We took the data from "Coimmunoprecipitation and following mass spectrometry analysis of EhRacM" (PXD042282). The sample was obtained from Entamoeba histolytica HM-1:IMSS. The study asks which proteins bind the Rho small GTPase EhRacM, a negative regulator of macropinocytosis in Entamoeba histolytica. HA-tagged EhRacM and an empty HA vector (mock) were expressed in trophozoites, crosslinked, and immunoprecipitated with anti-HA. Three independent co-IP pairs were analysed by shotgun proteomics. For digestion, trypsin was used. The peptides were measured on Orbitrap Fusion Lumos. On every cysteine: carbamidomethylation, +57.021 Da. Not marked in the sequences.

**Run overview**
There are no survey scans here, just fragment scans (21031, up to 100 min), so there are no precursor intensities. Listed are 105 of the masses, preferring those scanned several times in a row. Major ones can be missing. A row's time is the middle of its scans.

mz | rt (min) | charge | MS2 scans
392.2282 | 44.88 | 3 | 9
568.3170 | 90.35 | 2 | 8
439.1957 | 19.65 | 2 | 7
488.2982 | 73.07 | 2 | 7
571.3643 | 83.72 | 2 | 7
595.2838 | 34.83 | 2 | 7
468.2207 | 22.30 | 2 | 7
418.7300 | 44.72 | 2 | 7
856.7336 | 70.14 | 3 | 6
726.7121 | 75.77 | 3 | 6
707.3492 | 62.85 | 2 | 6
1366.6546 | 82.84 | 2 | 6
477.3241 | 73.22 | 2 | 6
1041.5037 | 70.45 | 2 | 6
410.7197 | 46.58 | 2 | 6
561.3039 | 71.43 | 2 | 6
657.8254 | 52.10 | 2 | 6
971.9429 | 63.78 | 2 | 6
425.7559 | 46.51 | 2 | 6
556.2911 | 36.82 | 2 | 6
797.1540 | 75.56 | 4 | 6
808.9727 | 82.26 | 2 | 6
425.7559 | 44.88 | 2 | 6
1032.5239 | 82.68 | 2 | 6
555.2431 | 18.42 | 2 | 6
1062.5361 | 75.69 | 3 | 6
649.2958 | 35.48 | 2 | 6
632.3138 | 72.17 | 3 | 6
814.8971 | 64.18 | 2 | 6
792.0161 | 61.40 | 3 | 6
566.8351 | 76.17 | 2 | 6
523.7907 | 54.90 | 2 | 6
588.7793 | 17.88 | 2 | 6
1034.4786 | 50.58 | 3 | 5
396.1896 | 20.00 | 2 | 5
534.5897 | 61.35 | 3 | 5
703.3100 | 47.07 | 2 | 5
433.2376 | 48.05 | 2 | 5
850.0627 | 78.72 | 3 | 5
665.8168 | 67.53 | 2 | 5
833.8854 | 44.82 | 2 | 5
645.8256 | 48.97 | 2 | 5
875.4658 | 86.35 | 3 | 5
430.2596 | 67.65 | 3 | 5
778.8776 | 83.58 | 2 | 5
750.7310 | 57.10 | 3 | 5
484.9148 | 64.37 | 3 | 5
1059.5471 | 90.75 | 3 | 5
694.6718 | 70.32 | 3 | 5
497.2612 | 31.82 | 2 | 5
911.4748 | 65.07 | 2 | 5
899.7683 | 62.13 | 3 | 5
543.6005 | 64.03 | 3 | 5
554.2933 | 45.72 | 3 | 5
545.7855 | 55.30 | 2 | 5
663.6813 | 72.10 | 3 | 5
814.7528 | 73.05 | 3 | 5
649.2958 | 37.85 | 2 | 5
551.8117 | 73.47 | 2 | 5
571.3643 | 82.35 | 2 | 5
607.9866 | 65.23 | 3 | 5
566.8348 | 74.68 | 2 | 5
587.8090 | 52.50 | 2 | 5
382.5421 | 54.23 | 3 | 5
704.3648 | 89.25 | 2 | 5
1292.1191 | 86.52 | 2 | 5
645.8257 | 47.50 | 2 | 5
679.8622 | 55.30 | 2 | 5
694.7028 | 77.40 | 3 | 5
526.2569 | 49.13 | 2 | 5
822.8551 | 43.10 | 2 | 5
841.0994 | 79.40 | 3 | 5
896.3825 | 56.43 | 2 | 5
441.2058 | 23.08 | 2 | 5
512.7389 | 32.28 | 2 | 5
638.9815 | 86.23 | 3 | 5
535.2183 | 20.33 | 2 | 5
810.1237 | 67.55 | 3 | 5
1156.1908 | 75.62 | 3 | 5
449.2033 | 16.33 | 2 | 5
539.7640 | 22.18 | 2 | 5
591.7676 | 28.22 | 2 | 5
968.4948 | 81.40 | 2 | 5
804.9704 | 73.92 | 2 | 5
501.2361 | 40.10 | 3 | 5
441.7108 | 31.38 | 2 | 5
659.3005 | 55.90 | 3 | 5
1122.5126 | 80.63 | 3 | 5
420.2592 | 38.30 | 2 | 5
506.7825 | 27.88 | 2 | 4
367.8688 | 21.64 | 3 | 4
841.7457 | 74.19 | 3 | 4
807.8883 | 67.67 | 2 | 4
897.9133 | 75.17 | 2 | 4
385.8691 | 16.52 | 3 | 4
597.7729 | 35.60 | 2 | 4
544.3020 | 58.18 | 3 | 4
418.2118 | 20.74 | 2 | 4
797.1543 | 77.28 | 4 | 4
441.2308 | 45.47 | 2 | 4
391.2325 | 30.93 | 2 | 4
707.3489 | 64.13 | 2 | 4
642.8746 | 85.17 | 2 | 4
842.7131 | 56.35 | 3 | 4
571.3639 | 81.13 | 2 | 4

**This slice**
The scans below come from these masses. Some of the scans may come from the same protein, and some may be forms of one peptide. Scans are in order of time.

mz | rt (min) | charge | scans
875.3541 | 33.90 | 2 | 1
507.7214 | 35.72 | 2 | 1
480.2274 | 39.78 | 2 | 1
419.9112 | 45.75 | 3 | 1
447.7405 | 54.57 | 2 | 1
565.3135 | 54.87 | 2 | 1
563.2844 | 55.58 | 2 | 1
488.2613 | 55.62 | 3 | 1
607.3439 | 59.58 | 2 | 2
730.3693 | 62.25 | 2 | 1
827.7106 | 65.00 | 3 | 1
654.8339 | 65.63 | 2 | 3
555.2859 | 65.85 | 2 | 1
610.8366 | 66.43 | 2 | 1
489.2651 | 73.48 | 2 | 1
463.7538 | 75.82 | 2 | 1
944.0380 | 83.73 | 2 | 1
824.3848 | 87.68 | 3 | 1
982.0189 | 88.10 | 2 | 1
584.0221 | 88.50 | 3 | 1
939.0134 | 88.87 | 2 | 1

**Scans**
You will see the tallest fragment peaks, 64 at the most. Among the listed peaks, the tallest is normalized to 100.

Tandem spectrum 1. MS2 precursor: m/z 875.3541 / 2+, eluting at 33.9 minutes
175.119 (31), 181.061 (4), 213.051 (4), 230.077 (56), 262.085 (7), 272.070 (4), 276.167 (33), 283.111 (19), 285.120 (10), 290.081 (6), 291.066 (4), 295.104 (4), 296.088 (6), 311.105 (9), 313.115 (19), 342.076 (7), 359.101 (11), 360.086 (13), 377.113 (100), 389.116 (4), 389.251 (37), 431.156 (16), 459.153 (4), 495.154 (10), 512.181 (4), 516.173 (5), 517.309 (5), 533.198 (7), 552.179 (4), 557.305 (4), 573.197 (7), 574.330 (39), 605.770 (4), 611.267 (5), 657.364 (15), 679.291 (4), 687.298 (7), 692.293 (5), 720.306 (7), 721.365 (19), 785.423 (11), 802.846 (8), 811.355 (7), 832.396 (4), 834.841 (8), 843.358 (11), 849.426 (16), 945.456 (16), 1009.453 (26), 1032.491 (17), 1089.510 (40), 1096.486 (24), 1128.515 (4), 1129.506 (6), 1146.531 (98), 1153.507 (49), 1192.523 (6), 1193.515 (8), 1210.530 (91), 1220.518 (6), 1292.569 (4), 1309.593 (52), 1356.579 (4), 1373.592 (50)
Fragment assignments: y1 175.12, b2-NH3 213.05, b2 230.08, int. NM[+15.9949] 262.09, y2 276.17, int. M[+15.9949]Y-CO 283.11, int. M[+15.9949]Y 311.11, b3-CH4SO 313.12, b3-H2O 359.10, b3-NH3 360.09, b3 377.11, y3 389.25, y4 517.31, b5-CH4SO 533.20, y5-NH3 557.31, y5 574.33, y11++ 605.77, y6-CH4SO 657.36, y12++ 687.30, y6 721.37, y7-CH4SO 785.42, y7-NH3 832.40, p-CH4SO++ 843.36, y7 849.43, y8-CH4SO 945.46, y8 1009.45, y9-CH4SO 1032.49, y10-CH4SO 1089.51, y9 1096.49, y11-CH4SO 1146.53, y10 1153.51, y11-H2O 1192.52, y11 1210.53, y12-CH4SO 1309.59, y12 1373.59
Match: DNM[+15.9949]YGGSCQM[+15.9949]GQLTR (0.99)

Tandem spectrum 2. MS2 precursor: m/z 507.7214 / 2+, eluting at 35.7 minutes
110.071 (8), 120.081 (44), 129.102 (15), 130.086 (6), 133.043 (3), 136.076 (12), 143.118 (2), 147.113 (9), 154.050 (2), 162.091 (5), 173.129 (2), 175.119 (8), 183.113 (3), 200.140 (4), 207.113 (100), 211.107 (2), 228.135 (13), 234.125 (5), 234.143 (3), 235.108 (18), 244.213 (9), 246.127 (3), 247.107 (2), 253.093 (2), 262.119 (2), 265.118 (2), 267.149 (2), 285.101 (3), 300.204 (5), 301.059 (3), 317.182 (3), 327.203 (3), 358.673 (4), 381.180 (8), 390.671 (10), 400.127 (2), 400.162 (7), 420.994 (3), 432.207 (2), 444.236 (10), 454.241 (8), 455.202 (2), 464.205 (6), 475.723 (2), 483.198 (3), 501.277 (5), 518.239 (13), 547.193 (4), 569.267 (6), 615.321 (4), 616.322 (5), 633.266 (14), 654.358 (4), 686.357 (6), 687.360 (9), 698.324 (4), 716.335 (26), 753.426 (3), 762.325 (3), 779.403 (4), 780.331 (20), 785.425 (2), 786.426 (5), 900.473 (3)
Fragment assignments: imm. H 110.07, imm. F 120.08, y1-H2O 129.10, y1-NH3 130.09, y1 147.11, a2 207.11, y2 234.14, b2 235.11, int. DH 253.09, int. HM[+15.9949] 285.10, y3-CH4SO 317.18, y6-CH4SO++ 358.67, y3 381.18, y6++ 390.67, int. DHM[+15.9949] 400.13, int. FDH 400.16, y7-CH4SO++ 432.21, y4-CH4SO 454.24, y7-H2O++ 455.20, y7++ 464.21, p-CH4SO++ 475.72, y4 518.24, int. FDHM[+15.9949] 547.19, y5-CH4SO 569.27, y5 633.27, y6-CH4SO 716.34, y6-H2O 762.33, y6 780.33
Match: SFFDHM[+15.9949]SK (0.99)
Apparently also in the isolation window: INVANPATGR, 2+, precursor 506.78. Ions: y1 175.12, b2 228.14, b3 327.20, y5 501.28, y6 615.32, y7 686.36, y8 785.43

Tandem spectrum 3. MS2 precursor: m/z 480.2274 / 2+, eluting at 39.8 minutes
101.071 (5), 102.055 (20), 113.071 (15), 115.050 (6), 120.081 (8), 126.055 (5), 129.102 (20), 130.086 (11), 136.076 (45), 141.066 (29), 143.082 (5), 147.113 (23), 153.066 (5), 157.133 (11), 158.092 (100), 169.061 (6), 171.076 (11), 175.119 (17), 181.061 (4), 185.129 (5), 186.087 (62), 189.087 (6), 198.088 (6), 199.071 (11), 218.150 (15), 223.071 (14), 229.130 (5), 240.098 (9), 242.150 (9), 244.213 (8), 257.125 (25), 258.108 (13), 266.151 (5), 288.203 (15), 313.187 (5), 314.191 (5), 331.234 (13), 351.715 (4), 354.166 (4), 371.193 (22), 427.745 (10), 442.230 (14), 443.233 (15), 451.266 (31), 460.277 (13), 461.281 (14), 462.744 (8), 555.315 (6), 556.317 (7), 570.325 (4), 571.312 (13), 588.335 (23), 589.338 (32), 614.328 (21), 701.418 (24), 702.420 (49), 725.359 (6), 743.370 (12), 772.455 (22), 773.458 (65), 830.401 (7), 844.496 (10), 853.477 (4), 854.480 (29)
Fragment assignments: a1 102.06, imm. Y 136.08, y1-NH3 158.09, y1 175.12, a2 189.09, b2-H2O 199.07, y2 288.20, y3 451.27, y4 614.33, y5-H2O 725.36, y5 743.37, y6 830.40
Match: ESEYYIR (0.99)
Apparently also in the isolation window: NAAIQELAK, 2+, precursor 479.27. Ions: y1 147.11, b2 186.09, y2 218.15, b3 257.13, y3 331.23, y4 460.28, y5 588.34, y6 701.42, y7 772.46

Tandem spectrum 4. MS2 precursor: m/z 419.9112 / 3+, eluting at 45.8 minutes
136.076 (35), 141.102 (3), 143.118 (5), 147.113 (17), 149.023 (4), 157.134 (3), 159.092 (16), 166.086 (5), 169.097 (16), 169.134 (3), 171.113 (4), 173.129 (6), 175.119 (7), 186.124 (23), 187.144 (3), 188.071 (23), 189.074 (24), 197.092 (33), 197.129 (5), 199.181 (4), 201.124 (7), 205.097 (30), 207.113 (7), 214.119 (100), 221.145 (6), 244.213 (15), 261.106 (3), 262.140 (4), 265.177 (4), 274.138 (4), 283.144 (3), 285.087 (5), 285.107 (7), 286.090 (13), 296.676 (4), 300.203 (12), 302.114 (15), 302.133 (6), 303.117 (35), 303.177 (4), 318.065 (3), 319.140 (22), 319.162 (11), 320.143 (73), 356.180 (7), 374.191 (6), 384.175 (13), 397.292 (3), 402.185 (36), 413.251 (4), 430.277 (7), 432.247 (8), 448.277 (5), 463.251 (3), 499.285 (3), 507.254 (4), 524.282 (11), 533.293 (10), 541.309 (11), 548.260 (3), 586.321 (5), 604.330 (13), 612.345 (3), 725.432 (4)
Fragment assignments: b3-H2O++ 141.10, y1 147.11, b2-NH3 169.10, b2 186.12, y2 262.14, y3-NH3 302.13, y3 319.16, b4 413.25, y4 432.25, b5-NH3 524.28, y5 533.29, b5 541.31, y6-H2O 586.32, y6 604.33, b7 725.43
Match: KGLNQLATLGDK (0.99)

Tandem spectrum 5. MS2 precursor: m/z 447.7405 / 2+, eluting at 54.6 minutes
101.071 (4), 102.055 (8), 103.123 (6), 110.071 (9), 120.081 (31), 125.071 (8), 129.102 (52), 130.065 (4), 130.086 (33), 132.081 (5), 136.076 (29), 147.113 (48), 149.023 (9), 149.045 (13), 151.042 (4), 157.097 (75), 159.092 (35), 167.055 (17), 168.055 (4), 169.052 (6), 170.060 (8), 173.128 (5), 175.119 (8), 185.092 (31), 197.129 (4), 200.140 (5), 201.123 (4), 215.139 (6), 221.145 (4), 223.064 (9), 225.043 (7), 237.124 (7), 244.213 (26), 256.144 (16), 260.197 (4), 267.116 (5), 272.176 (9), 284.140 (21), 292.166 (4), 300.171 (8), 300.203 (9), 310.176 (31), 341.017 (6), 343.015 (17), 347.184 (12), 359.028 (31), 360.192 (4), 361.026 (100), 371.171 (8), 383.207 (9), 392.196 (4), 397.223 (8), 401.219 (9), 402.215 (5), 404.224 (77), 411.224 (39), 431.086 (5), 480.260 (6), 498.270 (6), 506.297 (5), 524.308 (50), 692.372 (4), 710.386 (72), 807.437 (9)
Fragment assignments: y1-H2O 129.10, y1-NH3 130.09, imm. Y 136.08, y1 147.11, a2 157.10, imm. W 159.09, b2 185.09, int. LT-H2O 197.13, int. LT 215.14, int. PW-CO 256.14, int. WL-CO 272.18, int. PW 284.14, y2-H2O 292.17, int. WL 300.17, y2 310.18, y5-NH3++ 347.18, b3 371.17, int. WLT-H2O 383.21, int. PWL 397.22, int. WLT 401.22, y6++ 404.22, y3 411.22, int. PWLT 498.27, y4-H2O 506.30, y4 524.31, y5-H2O 692.37, y5 710.39, y6 807.44
Match: SPWLTYK (0.99)

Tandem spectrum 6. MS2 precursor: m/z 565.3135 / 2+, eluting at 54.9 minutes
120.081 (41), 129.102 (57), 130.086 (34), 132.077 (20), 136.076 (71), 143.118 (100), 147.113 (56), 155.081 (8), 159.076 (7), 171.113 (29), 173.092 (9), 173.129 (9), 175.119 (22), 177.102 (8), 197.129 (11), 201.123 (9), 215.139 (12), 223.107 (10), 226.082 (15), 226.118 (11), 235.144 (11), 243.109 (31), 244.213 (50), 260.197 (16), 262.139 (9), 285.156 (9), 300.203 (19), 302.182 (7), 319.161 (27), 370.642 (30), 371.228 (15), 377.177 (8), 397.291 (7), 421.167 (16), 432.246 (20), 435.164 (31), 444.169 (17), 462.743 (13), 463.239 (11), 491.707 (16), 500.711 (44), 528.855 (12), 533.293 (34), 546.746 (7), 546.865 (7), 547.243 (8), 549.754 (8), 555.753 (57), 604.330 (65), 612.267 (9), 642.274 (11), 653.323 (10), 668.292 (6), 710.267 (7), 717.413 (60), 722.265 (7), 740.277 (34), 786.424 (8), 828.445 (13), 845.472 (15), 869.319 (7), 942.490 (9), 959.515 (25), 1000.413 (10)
Against scan 4, the neutral mass is about 128.10 Da lighter. Recurring here: scan 4's y1, y2, y3, y4, y5 and y6. Moved by the same mass: that scan's b4 to 285.16 (b3 here).
Fragment assignments: y1-H2O 129.10, y1-NH3 130.09, a2 143.12, y1 147.11, b2 171.11, y2 262.14, b3 285.16, y3 319.16, y4 432.25, y5 533.29, y6 604.33, y7 717.41, y8-NH3 828.45, y8 845.47, y9-NH3 942.49, y9 959.52
Match: GLNQLATLGDK (0.99)

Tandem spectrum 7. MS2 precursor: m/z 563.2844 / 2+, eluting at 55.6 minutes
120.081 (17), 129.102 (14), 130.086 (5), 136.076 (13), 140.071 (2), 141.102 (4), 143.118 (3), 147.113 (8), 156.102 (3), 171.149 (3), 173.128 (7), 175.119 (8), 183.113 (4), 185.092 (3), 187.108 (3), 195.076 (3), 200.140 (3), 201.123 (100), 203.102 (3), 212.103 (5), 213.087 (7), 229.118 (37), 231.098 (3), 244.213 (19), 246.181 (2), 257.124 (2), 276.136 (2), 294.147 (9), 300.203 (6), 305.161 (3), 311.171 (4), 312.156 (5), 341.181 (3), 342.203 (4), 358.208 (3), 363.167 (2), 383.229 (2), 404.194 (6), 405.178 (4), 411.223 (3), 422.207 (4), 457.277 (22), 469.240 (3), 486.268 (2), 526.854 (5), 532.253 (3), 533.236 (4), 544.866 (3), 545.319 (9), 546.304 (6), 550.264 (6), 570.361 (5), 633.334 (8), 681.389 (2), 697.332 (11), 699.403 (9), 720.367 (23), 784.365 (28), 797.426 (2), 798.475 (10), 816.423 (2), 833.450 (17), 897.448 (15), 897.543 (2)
Fragment assignments: imm. F 120.08, y1-H2O 129.10, y1-NH3 130.09, y1 147.11, a2 201.12, b2 229.12, int. QQ 257.12, y2-H2O 276.14, y2 294.15, b3 342.20, y3-CH4SO 358.21, int. SFQ 363.17, y3-H2O 404.19, y3-NH3 405.18, b4-H2O 411.22, y3 422.21, y4-CH4SO 486.27, y4-H2O 532.25, y4-NH3 533.24, y4 550.26, y5-CH4SO 633.33, y5 697.33, y6-CH4SO 720.37, y6 784.37, y7-CH4SO 833.45, y7 897.45
Match: DILSFQQM[+15.9949]K (0.99)

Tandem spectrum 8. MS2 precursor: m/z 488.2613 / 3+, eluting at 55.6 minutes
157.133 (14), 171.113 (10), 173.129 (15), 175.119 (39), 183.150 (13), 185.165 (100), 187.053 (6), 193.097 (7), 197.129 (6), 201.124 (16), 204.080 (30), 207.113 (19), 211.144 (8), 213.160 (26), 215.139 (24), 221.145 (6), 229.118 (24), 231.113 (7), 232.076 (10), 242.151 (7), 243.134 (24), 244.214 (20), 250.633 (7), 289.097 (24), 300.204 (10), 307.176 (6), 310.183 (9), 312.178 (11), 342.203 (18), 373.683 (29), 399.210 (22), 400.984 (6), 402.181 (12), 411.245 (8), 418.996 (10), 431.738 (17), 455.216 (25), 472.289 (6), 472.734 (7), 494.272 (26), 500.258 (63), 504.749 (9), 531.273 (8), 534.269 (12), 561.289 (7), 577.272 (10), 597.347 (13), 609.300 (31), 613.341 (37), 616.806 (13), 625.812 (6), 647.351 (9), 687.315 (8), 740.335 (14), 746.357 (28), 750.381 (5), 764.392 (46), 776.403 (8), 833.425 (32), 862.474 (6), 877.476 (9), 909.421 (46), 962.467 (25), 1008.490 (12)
Fragment assignments: y1 175.12, a2 185.17, b2 213.16, b3 342.20, y6++ 373.68, y7++ 455.22, y4 494.27, y8++ 504.75, y9++ 561.29, y5 609.30, y10-H2O++ 616.81, y10++ 625.81, y6 746.36, y7 909.42, y8 1008.49
Match: LVELVYHDGVYR (0.99)
Apparently also in the isolation window: CAGLVEGYLTSHR, 3+, precursor 488.24. Ions: b2 232.08, b3 289.10, y2 312.18, y3 399.21, b4 402.18, y4 500.26, y5 613.34, b7 687.32, y6 776.40, y7 833.43, y8 962.47

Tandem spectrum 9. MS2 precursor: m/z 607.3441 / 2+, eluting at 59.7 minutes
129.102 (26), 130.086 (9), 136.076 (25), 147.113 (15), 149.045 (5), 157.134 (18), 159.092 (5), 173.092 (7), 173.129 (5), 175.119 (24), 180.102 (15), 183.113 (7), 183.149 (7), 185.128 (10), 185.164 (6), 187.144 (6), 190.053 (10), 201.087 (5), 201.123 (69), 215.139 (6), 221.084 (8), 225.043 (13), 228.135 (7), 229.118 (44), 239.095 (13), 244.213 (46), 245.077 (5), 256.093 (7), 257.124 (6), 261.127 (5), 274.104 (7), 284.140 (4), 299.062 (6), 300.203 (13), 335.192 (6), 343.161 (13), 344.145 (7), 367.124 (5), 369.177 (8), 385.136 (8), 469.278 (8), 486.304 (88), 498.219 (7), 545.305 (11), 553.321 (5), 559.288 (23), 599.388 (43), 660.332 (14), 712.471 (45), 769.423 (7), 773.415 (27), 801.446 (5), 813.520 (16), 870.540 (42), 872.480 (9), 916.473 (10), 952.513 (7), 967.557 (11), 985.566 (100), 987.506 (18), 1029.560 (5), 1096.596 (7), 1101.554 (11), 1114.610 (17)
Fragment assignments: y1 175.12, int. TL-CO 187.14, a2 201.12, int. TL 215.14, b2 229.12, int. ED 245.08, int. DGT-H2O 256.09, int. DGT 274.10, b3 344.15, y4-NH3 469.28, y4 486.30, y5 599.39, y6 712.47, y7 813.52, y8 870.54, y9-H2O 967.56, y9 985.57, y10-H2O 1096.60, y10 1114.61
Match: VEDGTLLPITR (0.99)

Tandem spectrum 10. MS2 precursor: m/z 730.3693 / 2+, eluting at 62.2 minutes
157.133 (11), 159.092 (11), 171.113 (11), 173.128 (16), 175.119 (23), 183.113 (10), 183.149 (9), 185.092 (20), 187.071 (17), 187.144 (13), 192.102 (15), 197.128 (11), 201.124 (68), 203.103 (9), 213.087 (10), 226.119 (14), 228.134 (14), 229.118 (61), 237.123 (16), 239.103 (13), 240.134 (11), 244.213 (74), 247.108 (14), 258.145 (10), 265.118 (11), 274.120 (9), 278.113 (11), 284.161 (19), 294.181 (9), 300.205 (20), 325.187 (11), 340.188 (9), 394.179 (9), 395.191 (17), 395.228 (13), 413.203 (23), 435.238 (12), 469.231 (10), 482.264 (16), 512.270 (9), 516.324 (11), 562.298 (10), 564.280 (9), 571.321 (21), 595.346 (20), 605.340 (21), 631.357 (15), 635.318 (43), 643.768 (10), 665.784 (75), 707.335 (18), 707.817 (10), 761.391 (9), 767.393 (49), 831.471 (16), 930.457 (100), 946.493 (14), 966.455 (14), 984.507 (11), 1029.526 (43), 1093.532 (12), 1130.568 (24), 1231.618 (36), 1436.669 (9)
Fragment assignments: a2 201.12, b2 229.12, y2 294.18, y3 395.23, b4-H2O 413.20, y4 482.26, b5-H2O 512.27, y5 595.35, y7 767.39, y8 930.46, y9 1029.53, y10 1130.57, y11 1231.62
Match: VETTVYGDISTFK (0.99)

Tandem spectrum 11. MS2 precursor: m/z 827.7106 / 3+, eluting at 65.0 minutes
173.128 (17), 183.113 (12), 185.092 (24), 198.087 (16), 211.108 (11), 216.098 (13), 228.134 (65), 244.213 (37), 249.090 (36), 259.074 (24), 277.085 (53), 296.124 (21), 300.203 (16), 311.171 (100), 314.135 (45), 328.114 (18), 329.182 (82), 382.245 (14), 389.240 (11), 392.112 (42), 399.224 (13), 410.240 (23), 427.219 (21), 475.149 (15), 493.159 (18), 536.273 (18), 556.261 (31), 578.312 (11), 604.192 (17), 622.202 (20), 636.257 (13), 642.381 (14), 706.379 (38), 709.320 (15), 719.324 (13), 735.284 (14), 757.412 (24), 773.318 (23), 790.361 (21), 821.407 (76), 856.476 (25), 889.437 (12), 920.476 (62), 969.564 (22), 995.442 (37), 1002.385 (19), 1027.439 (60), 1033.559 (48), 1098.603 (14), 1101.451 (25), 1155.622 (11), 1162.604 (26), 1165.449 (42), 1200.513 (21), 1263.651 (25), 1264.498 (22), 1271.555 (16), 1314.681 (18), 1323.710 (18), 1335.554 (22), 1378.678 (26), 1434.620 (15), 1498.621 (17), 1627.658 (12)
Fragment assignments: b2-NH3 211.11, b2 228.13, int. PSE-H2O 296.12, b3-H2O 311.17, int. PSE 314.14, b3 329.18, b4-H2O 410.24, int. PSEI 427.22, int. PSEIE 556.26, y5 636.26, y6-CH4SO 709.32, int. PSEIEY 719.32, y6 773.32, y17-CH4SO++ 995.44, y8 1002.39, y17++ 1027.44, y9-CH4SO 1101.45, y9 1165.45, y10-CH4SO 1200.51, y11-CH4SO 1271.56, y11 1335.55, y12-CH4SO 1434.62, y12 1498.62, y13 1627.66
Match: INTVPSEIEYAVYNDHGM[+15.9949]CPR (0.99)
Apparently also in the isolation window: M[+15.9949]EDTELVDGLM[+15.9949]LEK, 2+, precursor 827.88. Ions: b2 277.09, y3 389.24, b3 392.11, b4 493.16, y4 536.27, b5 622.20, y6 706.38, b6 735.28, y7 821.41, y8 920.48, y9 1033.56, y10 1162.60, y11 1263.65, y12 1378.68

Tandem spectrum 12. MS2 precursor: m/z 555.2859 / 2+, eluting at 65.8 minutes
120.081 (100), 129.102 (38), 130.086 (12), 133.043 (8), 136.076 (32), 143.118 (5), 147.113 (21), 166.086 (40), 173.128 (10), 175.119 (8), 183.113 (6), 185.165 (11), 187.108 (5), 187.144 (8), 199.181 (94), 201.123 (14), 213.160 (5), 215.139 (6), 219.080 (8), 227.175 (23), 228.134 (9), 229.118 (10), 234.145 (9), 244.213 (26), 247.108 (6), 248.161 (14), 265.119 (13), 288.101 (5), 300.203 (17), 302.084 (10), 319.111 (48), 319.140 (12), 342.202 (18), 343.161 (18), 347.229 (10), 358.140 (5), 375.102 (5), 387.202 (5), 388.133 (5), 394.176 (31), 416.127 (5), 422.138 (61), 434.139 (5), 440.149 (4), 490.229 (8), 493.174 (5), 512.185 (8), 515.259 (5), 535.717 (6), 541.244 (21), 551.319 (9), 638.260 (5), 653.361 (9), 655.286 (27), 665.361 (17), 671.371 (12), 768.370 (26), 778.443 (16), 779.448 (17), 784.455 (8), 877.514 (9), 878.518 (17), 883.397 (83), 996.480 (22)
Fragment assignments: imm. F 120.08, y1-H2O 129.10, y1-NH3 130.09, imm. C(cam) 133.04, y1 147.11, a2 199.18, int. LD-CO 201.12, b2 227.18, int. LN 228.13, int. LD 229.12, y2 234.15, y5-H2O++ 319.14, b3 342.20, int. DLN 343.16, y3 394.18, y8-NH3++ 490.23, y4 541.24, b5-H2O 551.32, y5-NH3 638.26, y5 655.29, y6 768.37, y7 883.40, y8 996.48
Match: LLDLNFCSK (0.99)
Apparently also in the isolation window: VKDVQTIVLNGFVTK, 3+, precursor 554.33. Ions: y2 248.16, y3 347.23, y6 665.36, b6 671.37, y7 778.44, b7 784.46, y8 877.51

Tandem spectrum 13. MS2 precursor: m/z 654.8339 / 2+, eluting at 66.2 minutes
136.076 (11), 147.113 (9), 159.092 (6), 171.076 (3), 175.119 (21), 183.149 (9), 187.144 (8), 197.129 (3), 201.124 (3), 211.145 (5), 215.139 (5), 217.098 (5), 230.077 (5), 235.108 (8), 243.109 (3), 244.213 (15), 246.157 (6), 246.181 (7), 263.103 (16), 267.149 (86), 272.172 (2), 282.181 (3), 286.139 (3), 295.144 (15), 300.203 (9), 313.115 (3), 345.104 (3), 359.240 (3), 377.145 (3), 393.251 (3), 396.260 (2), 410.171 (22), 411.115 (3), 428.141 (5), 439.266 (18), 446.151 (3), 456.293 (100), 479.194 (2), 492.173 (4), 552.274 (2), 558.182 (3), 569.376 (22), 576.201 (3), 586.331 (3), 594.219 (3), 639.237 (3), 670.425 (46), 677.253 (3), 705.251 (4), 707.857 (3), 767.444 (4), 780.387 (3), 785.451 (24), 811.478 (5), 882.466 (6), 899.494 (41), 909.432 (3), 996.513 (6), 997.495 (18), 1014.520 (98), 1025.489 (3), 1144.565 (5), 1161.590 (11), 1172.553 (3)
Fragment assignments: y1 175.12, int. IP-CO 183.15, int. TI-CO 187.14, int. TI-H2O 197.13, int. IP 211.15, int. TI 215.14, int. DN 230.08, int. FD-CO 235.11, y2 246.16, int. FD 263.10, a2 267.15, int. PLA 282.18, b2 295.14, int. DND 345.10, y3 359.24, int. FDN 377.15, b3 410.17, y4-NH3 439.27, int. DNDT 446.15, y4 456.29, int. FDND 492.17, y5 569.38, b5 639.24, y6 670.43, y7-H2O 767.44, y7 785.45, y8-NH3 882.47, y8 899.49, y9-H2O 996.51, y9-NH3 997.50, y9 1014.52, y10-NH3 1144.57, y10 1161.59
Match: FFDNDTIPLAR (0.99)

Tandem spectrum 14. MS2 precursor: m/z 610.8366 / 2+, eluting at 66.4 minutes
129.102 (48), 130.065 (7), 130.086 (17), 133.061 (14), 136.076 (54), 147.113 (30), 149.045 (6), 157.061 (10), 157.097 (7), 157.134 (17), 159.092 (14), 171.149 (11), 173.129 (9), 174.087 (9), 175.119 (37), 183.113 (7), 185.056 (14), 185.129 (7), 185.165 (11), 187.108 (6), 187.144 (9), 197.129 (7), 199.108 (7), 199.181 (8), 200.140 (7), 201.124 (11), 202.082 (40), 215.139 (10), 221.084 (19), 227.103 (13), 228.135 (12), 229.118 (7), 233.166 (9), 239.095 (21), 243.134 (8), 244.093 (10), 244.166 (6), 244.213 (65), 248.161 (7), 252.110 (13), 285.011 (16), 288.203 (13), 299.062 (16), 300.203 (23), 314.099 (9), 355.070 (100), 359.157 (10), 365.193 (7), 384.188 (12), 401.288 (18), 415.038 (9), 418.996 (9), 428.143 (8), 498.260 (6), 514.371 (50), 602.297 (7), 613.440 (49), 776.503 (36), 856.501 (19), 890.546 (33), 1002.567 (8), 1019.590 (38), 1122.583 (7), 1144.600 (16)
Fragment assignments: imm. Y 136.08, a2 174.09, y1 175.12, b2-NH3 185.06, b2 202.08, y2 288.20, b3-NH3 314.10, y3 401.29, b4-NH3 428.14, y4 514.37, y5 613.44, y6 776.50, y7 890.55, y8-NH3 1002.57, y8 1019.59
Match: SNENYVLLLR (0.99)

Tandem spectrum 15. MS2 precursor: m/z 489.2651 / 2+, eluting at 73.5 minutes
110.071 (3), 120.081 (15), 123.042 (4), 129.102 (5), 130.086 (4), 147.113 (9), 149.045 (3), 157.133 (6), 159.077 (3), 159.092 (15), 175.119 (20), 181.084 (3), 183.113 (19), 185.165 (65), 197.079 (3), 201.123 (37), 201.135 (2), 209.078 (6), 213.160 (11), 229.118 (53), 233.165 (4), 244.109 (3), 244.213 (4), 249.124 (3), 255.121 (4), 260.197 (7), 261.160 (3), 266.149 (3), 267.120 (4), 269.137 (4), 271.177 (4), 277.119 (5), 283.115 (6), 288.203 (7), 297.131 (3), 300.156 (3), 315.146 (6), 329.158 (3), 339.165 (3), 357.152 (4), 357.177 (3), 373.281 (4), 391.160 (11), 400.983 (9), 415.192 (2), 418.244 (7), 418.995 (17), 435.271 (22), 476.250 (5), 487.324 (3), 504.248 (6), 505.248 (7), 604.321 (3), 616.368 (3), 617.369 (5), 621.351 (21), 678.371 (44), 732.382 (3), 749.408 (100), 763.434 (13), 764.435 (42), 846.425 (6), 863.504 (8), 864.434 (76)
Fragment assignments: imm. F 120.08, imm. W 159.09, y1 175.12, a2 201.12, b2 229.12, int. FL-CO 233.17, int. GW 244.11, int. FL 261.16, y2-NH3 271.18, y2 288.20, b3 300.16, int. AGW 315.15, b4-H2O 339.17, b4 357.18, y3-NH3 418.24, y3 435.27, y4-NH3 604.32, y4 621.35, y5 678.37, y6-NH3 732.38, y6 749.41, y7-H2O 846.43, y7 864.43
Match: LDAGWFLR (0.99)
Apparently also in the isolation window: LVFENLLK, 2+, precursor 488.30. Ions: y1 147.11, b2 213.16, y2 260.20, y3 373.28, y4 487.32, y5 616.37, y6 763.43

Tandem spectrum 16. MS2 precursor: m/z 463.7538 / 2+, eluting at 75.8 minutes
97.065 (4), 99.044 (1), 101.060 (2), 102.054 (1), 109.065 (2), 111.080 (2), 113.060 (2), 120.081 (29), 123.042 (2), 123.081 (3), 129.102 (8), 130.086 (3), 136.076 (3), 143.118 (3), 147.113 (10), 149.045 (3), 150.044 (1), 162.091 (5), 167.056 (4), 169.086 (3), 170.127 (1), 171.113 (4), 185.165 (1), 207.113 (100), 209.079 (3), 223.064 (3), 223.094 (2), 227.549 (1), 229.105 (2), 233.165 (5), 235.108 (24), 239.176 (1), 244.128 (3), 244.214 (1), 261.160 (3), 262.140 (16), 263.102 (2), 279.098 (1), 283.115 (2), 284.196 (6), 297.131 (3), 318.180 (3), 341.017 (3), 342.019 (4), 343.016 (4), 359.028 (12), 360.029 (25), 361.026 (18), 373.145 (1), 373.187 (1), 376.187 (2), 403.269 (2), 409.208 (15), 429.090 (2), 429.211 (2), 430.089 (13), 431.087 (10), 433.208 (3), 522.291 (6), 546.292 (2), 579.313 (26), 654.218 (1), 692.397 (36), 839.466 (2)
Fragment assignments: imm. F 120.08, y1-H2O 129.10, y1-NH3 130.09, int. LG-CO 143.12, y1 147.11, int. LG 171.11, a2 207.11, int. FL-CO 233.17, b2 235.11, y2-H2O 244.13, int. FL 261.16, y2 262.14, int. FD 263.10, int. LGL 284.20, int. FLG 318.18, int. LFD 376.19, y3 409.21, int. GLFD 433.21, y4 522.29, y5 579.31, y6 692.40, y7 839.47
Match: SFLGLFDK (0.99)

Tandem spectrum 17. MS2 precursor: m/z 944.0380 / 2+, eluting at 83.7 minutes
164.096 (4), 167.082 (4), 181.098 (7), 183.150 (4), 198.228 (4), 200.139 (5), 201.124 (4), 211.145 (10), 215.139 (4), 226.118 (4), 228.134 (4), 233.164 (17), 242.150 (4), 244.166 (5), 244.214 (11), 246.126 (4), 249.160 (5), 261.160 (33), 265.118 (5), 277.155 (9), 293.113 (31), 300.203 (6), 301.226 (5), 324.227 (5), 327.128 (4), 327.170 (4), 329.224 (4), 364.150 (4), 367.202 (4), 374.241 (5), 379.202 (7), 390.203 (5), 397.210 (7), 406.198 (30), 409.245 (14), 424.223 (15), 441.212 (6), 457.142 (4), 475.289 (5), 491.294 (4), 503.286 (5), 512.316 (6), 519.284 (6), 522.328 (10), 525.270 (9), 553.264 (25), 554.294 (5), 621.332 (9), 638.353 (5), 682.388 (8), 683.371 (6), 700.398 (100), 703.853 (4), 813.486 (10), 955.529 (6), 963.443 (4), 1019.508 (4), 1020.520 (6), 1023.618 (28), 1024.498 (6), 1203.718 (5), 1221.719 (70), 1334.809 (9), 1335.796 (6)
Fragment assignments: int. LP-CO 183.15, int. NI-CO 200.14, int. LP 211.15, int. PQ 226.12, int. NI 228.13, a2 233.16, int. LY-CO 249.16, b2 261.16, int. YE-CO 265.12, int. LY 277.16, int. YE 293.11, int. PLI 324.23, y3 374.24, int. LYE 406.20, int. LPTP 409.25, b3 424.22, int. PQTN 441.21, y4 475.29, y9++ 512.32, int. LYEL 519.28, int. PTPLI 522.33, a4 525.27, b4 553.26, int. PQTNI 554.29, y6-H2O 682.39, y6-NH3 683.37, y6 700.40, y7 813.49, y9 1023.62, y11-H2O 1203.72, y11 1221.72, y12 1334.81
Match: FLYELPTPLIPQTNIK (0.99)

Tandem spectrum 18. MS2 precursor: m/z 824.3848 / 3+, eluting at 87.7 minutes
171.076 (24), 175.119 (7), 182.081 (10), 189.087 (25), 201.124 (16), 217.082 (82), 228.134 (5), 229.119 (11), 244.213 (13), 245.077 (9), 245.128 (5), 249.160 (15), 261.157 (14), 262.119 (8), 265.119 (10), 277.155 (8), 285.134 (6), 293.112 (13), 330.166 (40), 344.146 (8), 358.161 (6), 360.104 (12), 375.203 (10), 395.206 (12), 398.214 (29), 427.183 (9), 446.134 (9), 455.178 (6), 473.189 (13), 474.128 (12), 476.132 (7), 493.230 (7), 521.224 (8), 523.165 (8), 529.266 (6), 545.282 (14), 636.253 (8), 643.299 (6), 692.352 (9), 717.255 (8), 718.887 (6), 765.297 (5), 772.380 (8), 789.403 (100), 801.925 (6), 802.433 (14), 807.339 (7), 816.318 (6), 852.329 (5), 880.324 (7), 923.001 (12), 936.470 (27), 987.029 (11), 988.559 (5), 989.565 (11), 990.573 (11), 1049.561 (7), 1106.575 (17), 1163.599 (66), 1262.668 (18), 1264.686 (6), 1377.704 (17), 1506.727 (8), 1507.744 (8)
Fragment assignments: a2 189.09, int. DL-CO 201.12, b2 217.08, int. GGL 228.13, int. DL 229.12, int. ED 245.08, int. FP 245.13, int. LY-CO 249.16, y2 261.16, int. YE-CO 265.12, int. LY 277.16, int. FH 285.13, int. YE 293.11, b3 330.17, int. DDL 344.15, int. DLE 358.16, int. EDD 360.10, int. GGLF 375.20, y6++ 395.21, y3 398.21, int. EDDL 473.19, b4 493.23, int. DLYE 521.22, int. YEDD 523.17, y4 545.28, int. PFFHN 643.30, y5 692.35, y6-NH3 772.38, y6 789.40, b7 852.33, y7 936.47, y8 1049.56, y9 1106.58, y10 1163.60, y11 1262.67, y12 1377.70, y13 1506.73
Match: TDLYEDDLEDVGGLFPFFHNK (0.99)

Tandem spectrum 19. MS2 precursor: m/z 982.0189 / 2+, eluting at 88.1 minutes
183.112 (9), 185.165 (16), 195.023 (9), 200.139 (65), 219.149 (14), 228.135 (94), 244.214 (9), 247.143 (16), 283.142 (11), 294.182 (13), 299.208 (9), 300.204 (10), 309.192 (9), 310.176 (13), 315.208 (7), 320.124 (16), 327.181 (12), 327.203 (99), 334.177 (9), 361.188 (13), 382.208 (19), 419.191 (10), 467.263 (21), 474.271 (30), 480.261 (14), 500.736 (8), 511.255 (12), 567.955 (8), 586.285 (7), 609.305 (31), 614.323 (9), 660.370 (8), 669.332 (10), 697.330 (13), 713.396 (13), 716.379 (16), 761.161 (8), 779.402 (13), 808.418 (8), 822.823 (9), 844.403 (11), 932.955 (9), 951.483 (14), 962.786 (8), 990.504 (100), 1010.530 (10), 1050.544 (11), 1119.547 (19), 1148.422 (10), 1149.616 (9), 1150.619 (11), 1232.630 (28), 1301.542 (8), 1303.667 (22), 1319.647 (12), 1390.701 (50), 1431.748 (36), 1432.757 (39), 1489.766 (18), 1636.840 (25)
Fragment assignments: a2 200.14, int. VF-CO 219.15, b2 228.14, int. VF 247.14, y2 294.18, a3 299.21, b3-H2O 309.19, b3-NH3 310.18, b3 327.20, int. FVS 334.18, int. PNGI 382.21, b4 474.27, y3 480.26, int. PNGIE 511.26, y4 609.31, b6 660.37, int. PNGIEW 697.33, b7-H2O 713.40, y6 779.40, y8 990.50, y9 1119.55, y10 1232.63, y11 1303.67, y12 1390.70, y13 1489.77, y14 1636.84
Match: NLVFVSALEPNGIEWFK (0.99)

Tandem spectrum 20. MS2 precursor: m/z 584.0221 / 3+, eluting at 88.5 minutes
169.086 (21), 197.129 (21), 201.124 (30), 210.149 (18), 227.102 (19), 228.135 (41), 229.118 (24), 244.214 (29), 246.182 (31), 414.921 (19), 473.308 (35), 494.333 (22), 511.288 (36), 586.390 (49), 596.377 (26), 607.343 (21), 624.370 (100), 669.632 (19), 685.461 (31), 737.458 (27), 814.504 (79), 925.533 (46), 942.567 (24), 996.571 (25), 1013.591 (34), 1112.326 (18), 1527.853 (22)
Fragment assignments: int. PV 197.13, int. EV-CO 201.12, b2-NH3 227.10, int. LN 228.14, int. EV 229.12, y2 246.18, y4 473.31, int. PVALL 494.33, b5 511.29, y5 586.39, a6 596.38, b6-NH3 607.34, b6 624.37, y6 685.46, b7 737.46, y7 814.50, y8-NH3 925.53, y8 942.57, y9-NH3 996.57, y9 1013.59
Match: DKPVALLAQEVLNIVK (0.99)

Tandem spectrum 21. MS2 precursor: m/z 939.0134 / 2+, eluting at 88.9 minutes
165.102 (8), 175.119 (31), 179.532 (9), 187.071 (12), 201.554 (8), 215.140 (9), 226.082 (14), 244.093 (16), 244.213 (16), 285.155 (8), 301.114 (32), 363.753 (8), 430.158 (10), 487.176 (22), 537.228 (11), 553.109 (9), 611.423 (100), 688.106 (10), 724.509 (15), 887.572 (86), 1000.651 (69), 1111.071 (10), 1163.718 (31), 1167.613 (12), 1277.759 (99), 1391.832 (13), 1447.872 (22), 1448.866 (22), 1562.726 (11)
Fragment assignments: y1 175.12, b2 187.07, int. NE-H2O 226.08, int. NE 244.09, int. GIN 285.16, b3 301.11, b4 430.16, b5 487.18, y5 611.42, y6 724.51, y7 887.57, y8 1000.65, y9 1163.72, y10 1277.76, y12 1447.87, y12 M+1 1448.87
Match: DANEGINYIYIPIILR (0.99)

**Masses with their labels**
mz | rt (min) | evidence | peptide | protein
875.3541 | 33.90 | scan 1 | DNM[+15.9949]YGGSCQM[+15.9949]GQLTR | Acid phosphatase, putative (C4M8S6)
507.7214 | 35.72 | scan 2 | SFFDHM[+15.9949]SK | Acid phosphatase, putative (C4M8S6)
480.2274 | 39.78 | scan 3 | ESEYYIR | Acid phosphatase, putative (C4M8S6)
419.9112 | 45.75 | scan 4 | KGLNQLATLGDK | Acid phosphatase, putative (C4M8S6)
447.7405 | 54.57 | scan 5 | SPWLTYK | Acid phosphatase, putative (C4M8S6)
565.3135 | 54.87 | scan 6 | GLNQLATLGDK | Acid phosphatase, putative (C4M8S6)
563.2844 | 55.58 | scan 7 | DILSFQQM[+15.9949]K | Acid phosphatase, putative (C4M8S6)
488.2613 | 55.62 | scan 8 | LVELVYHDGVYR | Acid phosphatase, putative (C4M8S6)
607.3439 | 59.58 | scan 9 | VEDGTLLPITR | Cleavage and polyadenylation specificity factor subunit 2 (C4M6Y0)
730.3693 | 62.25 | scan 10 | VETTVYGDISTFK | Cleavage and polyadenylation specificity factor subunit 2 (C4M6Y0)
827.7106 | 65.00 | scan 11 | INTVPSEIEYAVYNDHGM[+15.9949]CPR | Acid phosphatase, putative (C4M8S6)
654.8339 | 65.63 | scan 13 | FFDNDTIPLAR | Acid phosphatase, putative (C4M8S6)
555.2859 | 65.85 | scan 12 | LLDLNFCSK | Acid phosphatase, putative (C4M8S6)
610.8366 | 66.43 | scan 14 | SNENYVLLLR | Uncharacterized protein (C4M6B5)
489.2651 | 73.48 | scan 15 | LDAGWFLR | Acid phosphatase, putative (C4M8S6)
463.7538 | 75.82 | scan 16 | SFLGLFDK | Uncharacterized protein (C4M6B5)
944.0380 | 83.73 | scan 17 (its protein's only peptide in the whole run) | FLYELPTPLIPQTNIK | RhoGAP domain containing protein (C4M3H0) (rests on one peptide)
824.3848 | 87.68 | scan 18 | TDLYEDDLEDVGGLFPFFHNK | Cleavage and polyadenylation specificity factor subunit 2 (C4M6Y0)
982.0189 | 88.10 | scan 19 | NLVFVSALEPNGIEWFK | Cleavage and polyadenylation specificity factor subunit 2 (C4M6Y0)
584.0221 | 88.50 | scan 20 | DKPVALLAQEVLNIVK | U3 small nucleolar RNA-associated protein 20 domain-containing protein (C4LT45)
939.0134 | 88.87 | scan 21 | DANEGINYIYIPIILR | U3 small nucleolar RNA-associated protein 20 domain-containing protein (C4LT45)

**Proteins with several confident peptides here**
- Scans 1, 2, 3, 4, 5, 6, 7, 8, 11, 12, 13 and 15: 12 peptides of Acid phosphatase, putative (EHI_146950, C4M8S6). These scans cover residues 46-52, 96-122, 178-198, 280-319, 367-373, 380-388 and 398-405 of its 418 residues.
- Scans 9, 10, 18 and 19: 4 peptides of Cleavage and polyadenylation specificity factor subunit 2 (EHI_033130, C4M6Y0). These scans cover residues 253-286, 352-368 and 424-434 of its 514 residues.
- Scans 14 and 16: 2 peptides of Uncharacterized protein (EHI_099220, C4M6B5). These scans cover residues 242-251 and 494-501 of its 543 residues.
- Scans 20 and 21: 2 peptides of U3 small nucleolar RNA-associated protein 20 domain-containing protein (EHI_148770, C4LT45). These scans cover residues 2198-2213 and 2425-2440 of its 2455 residues.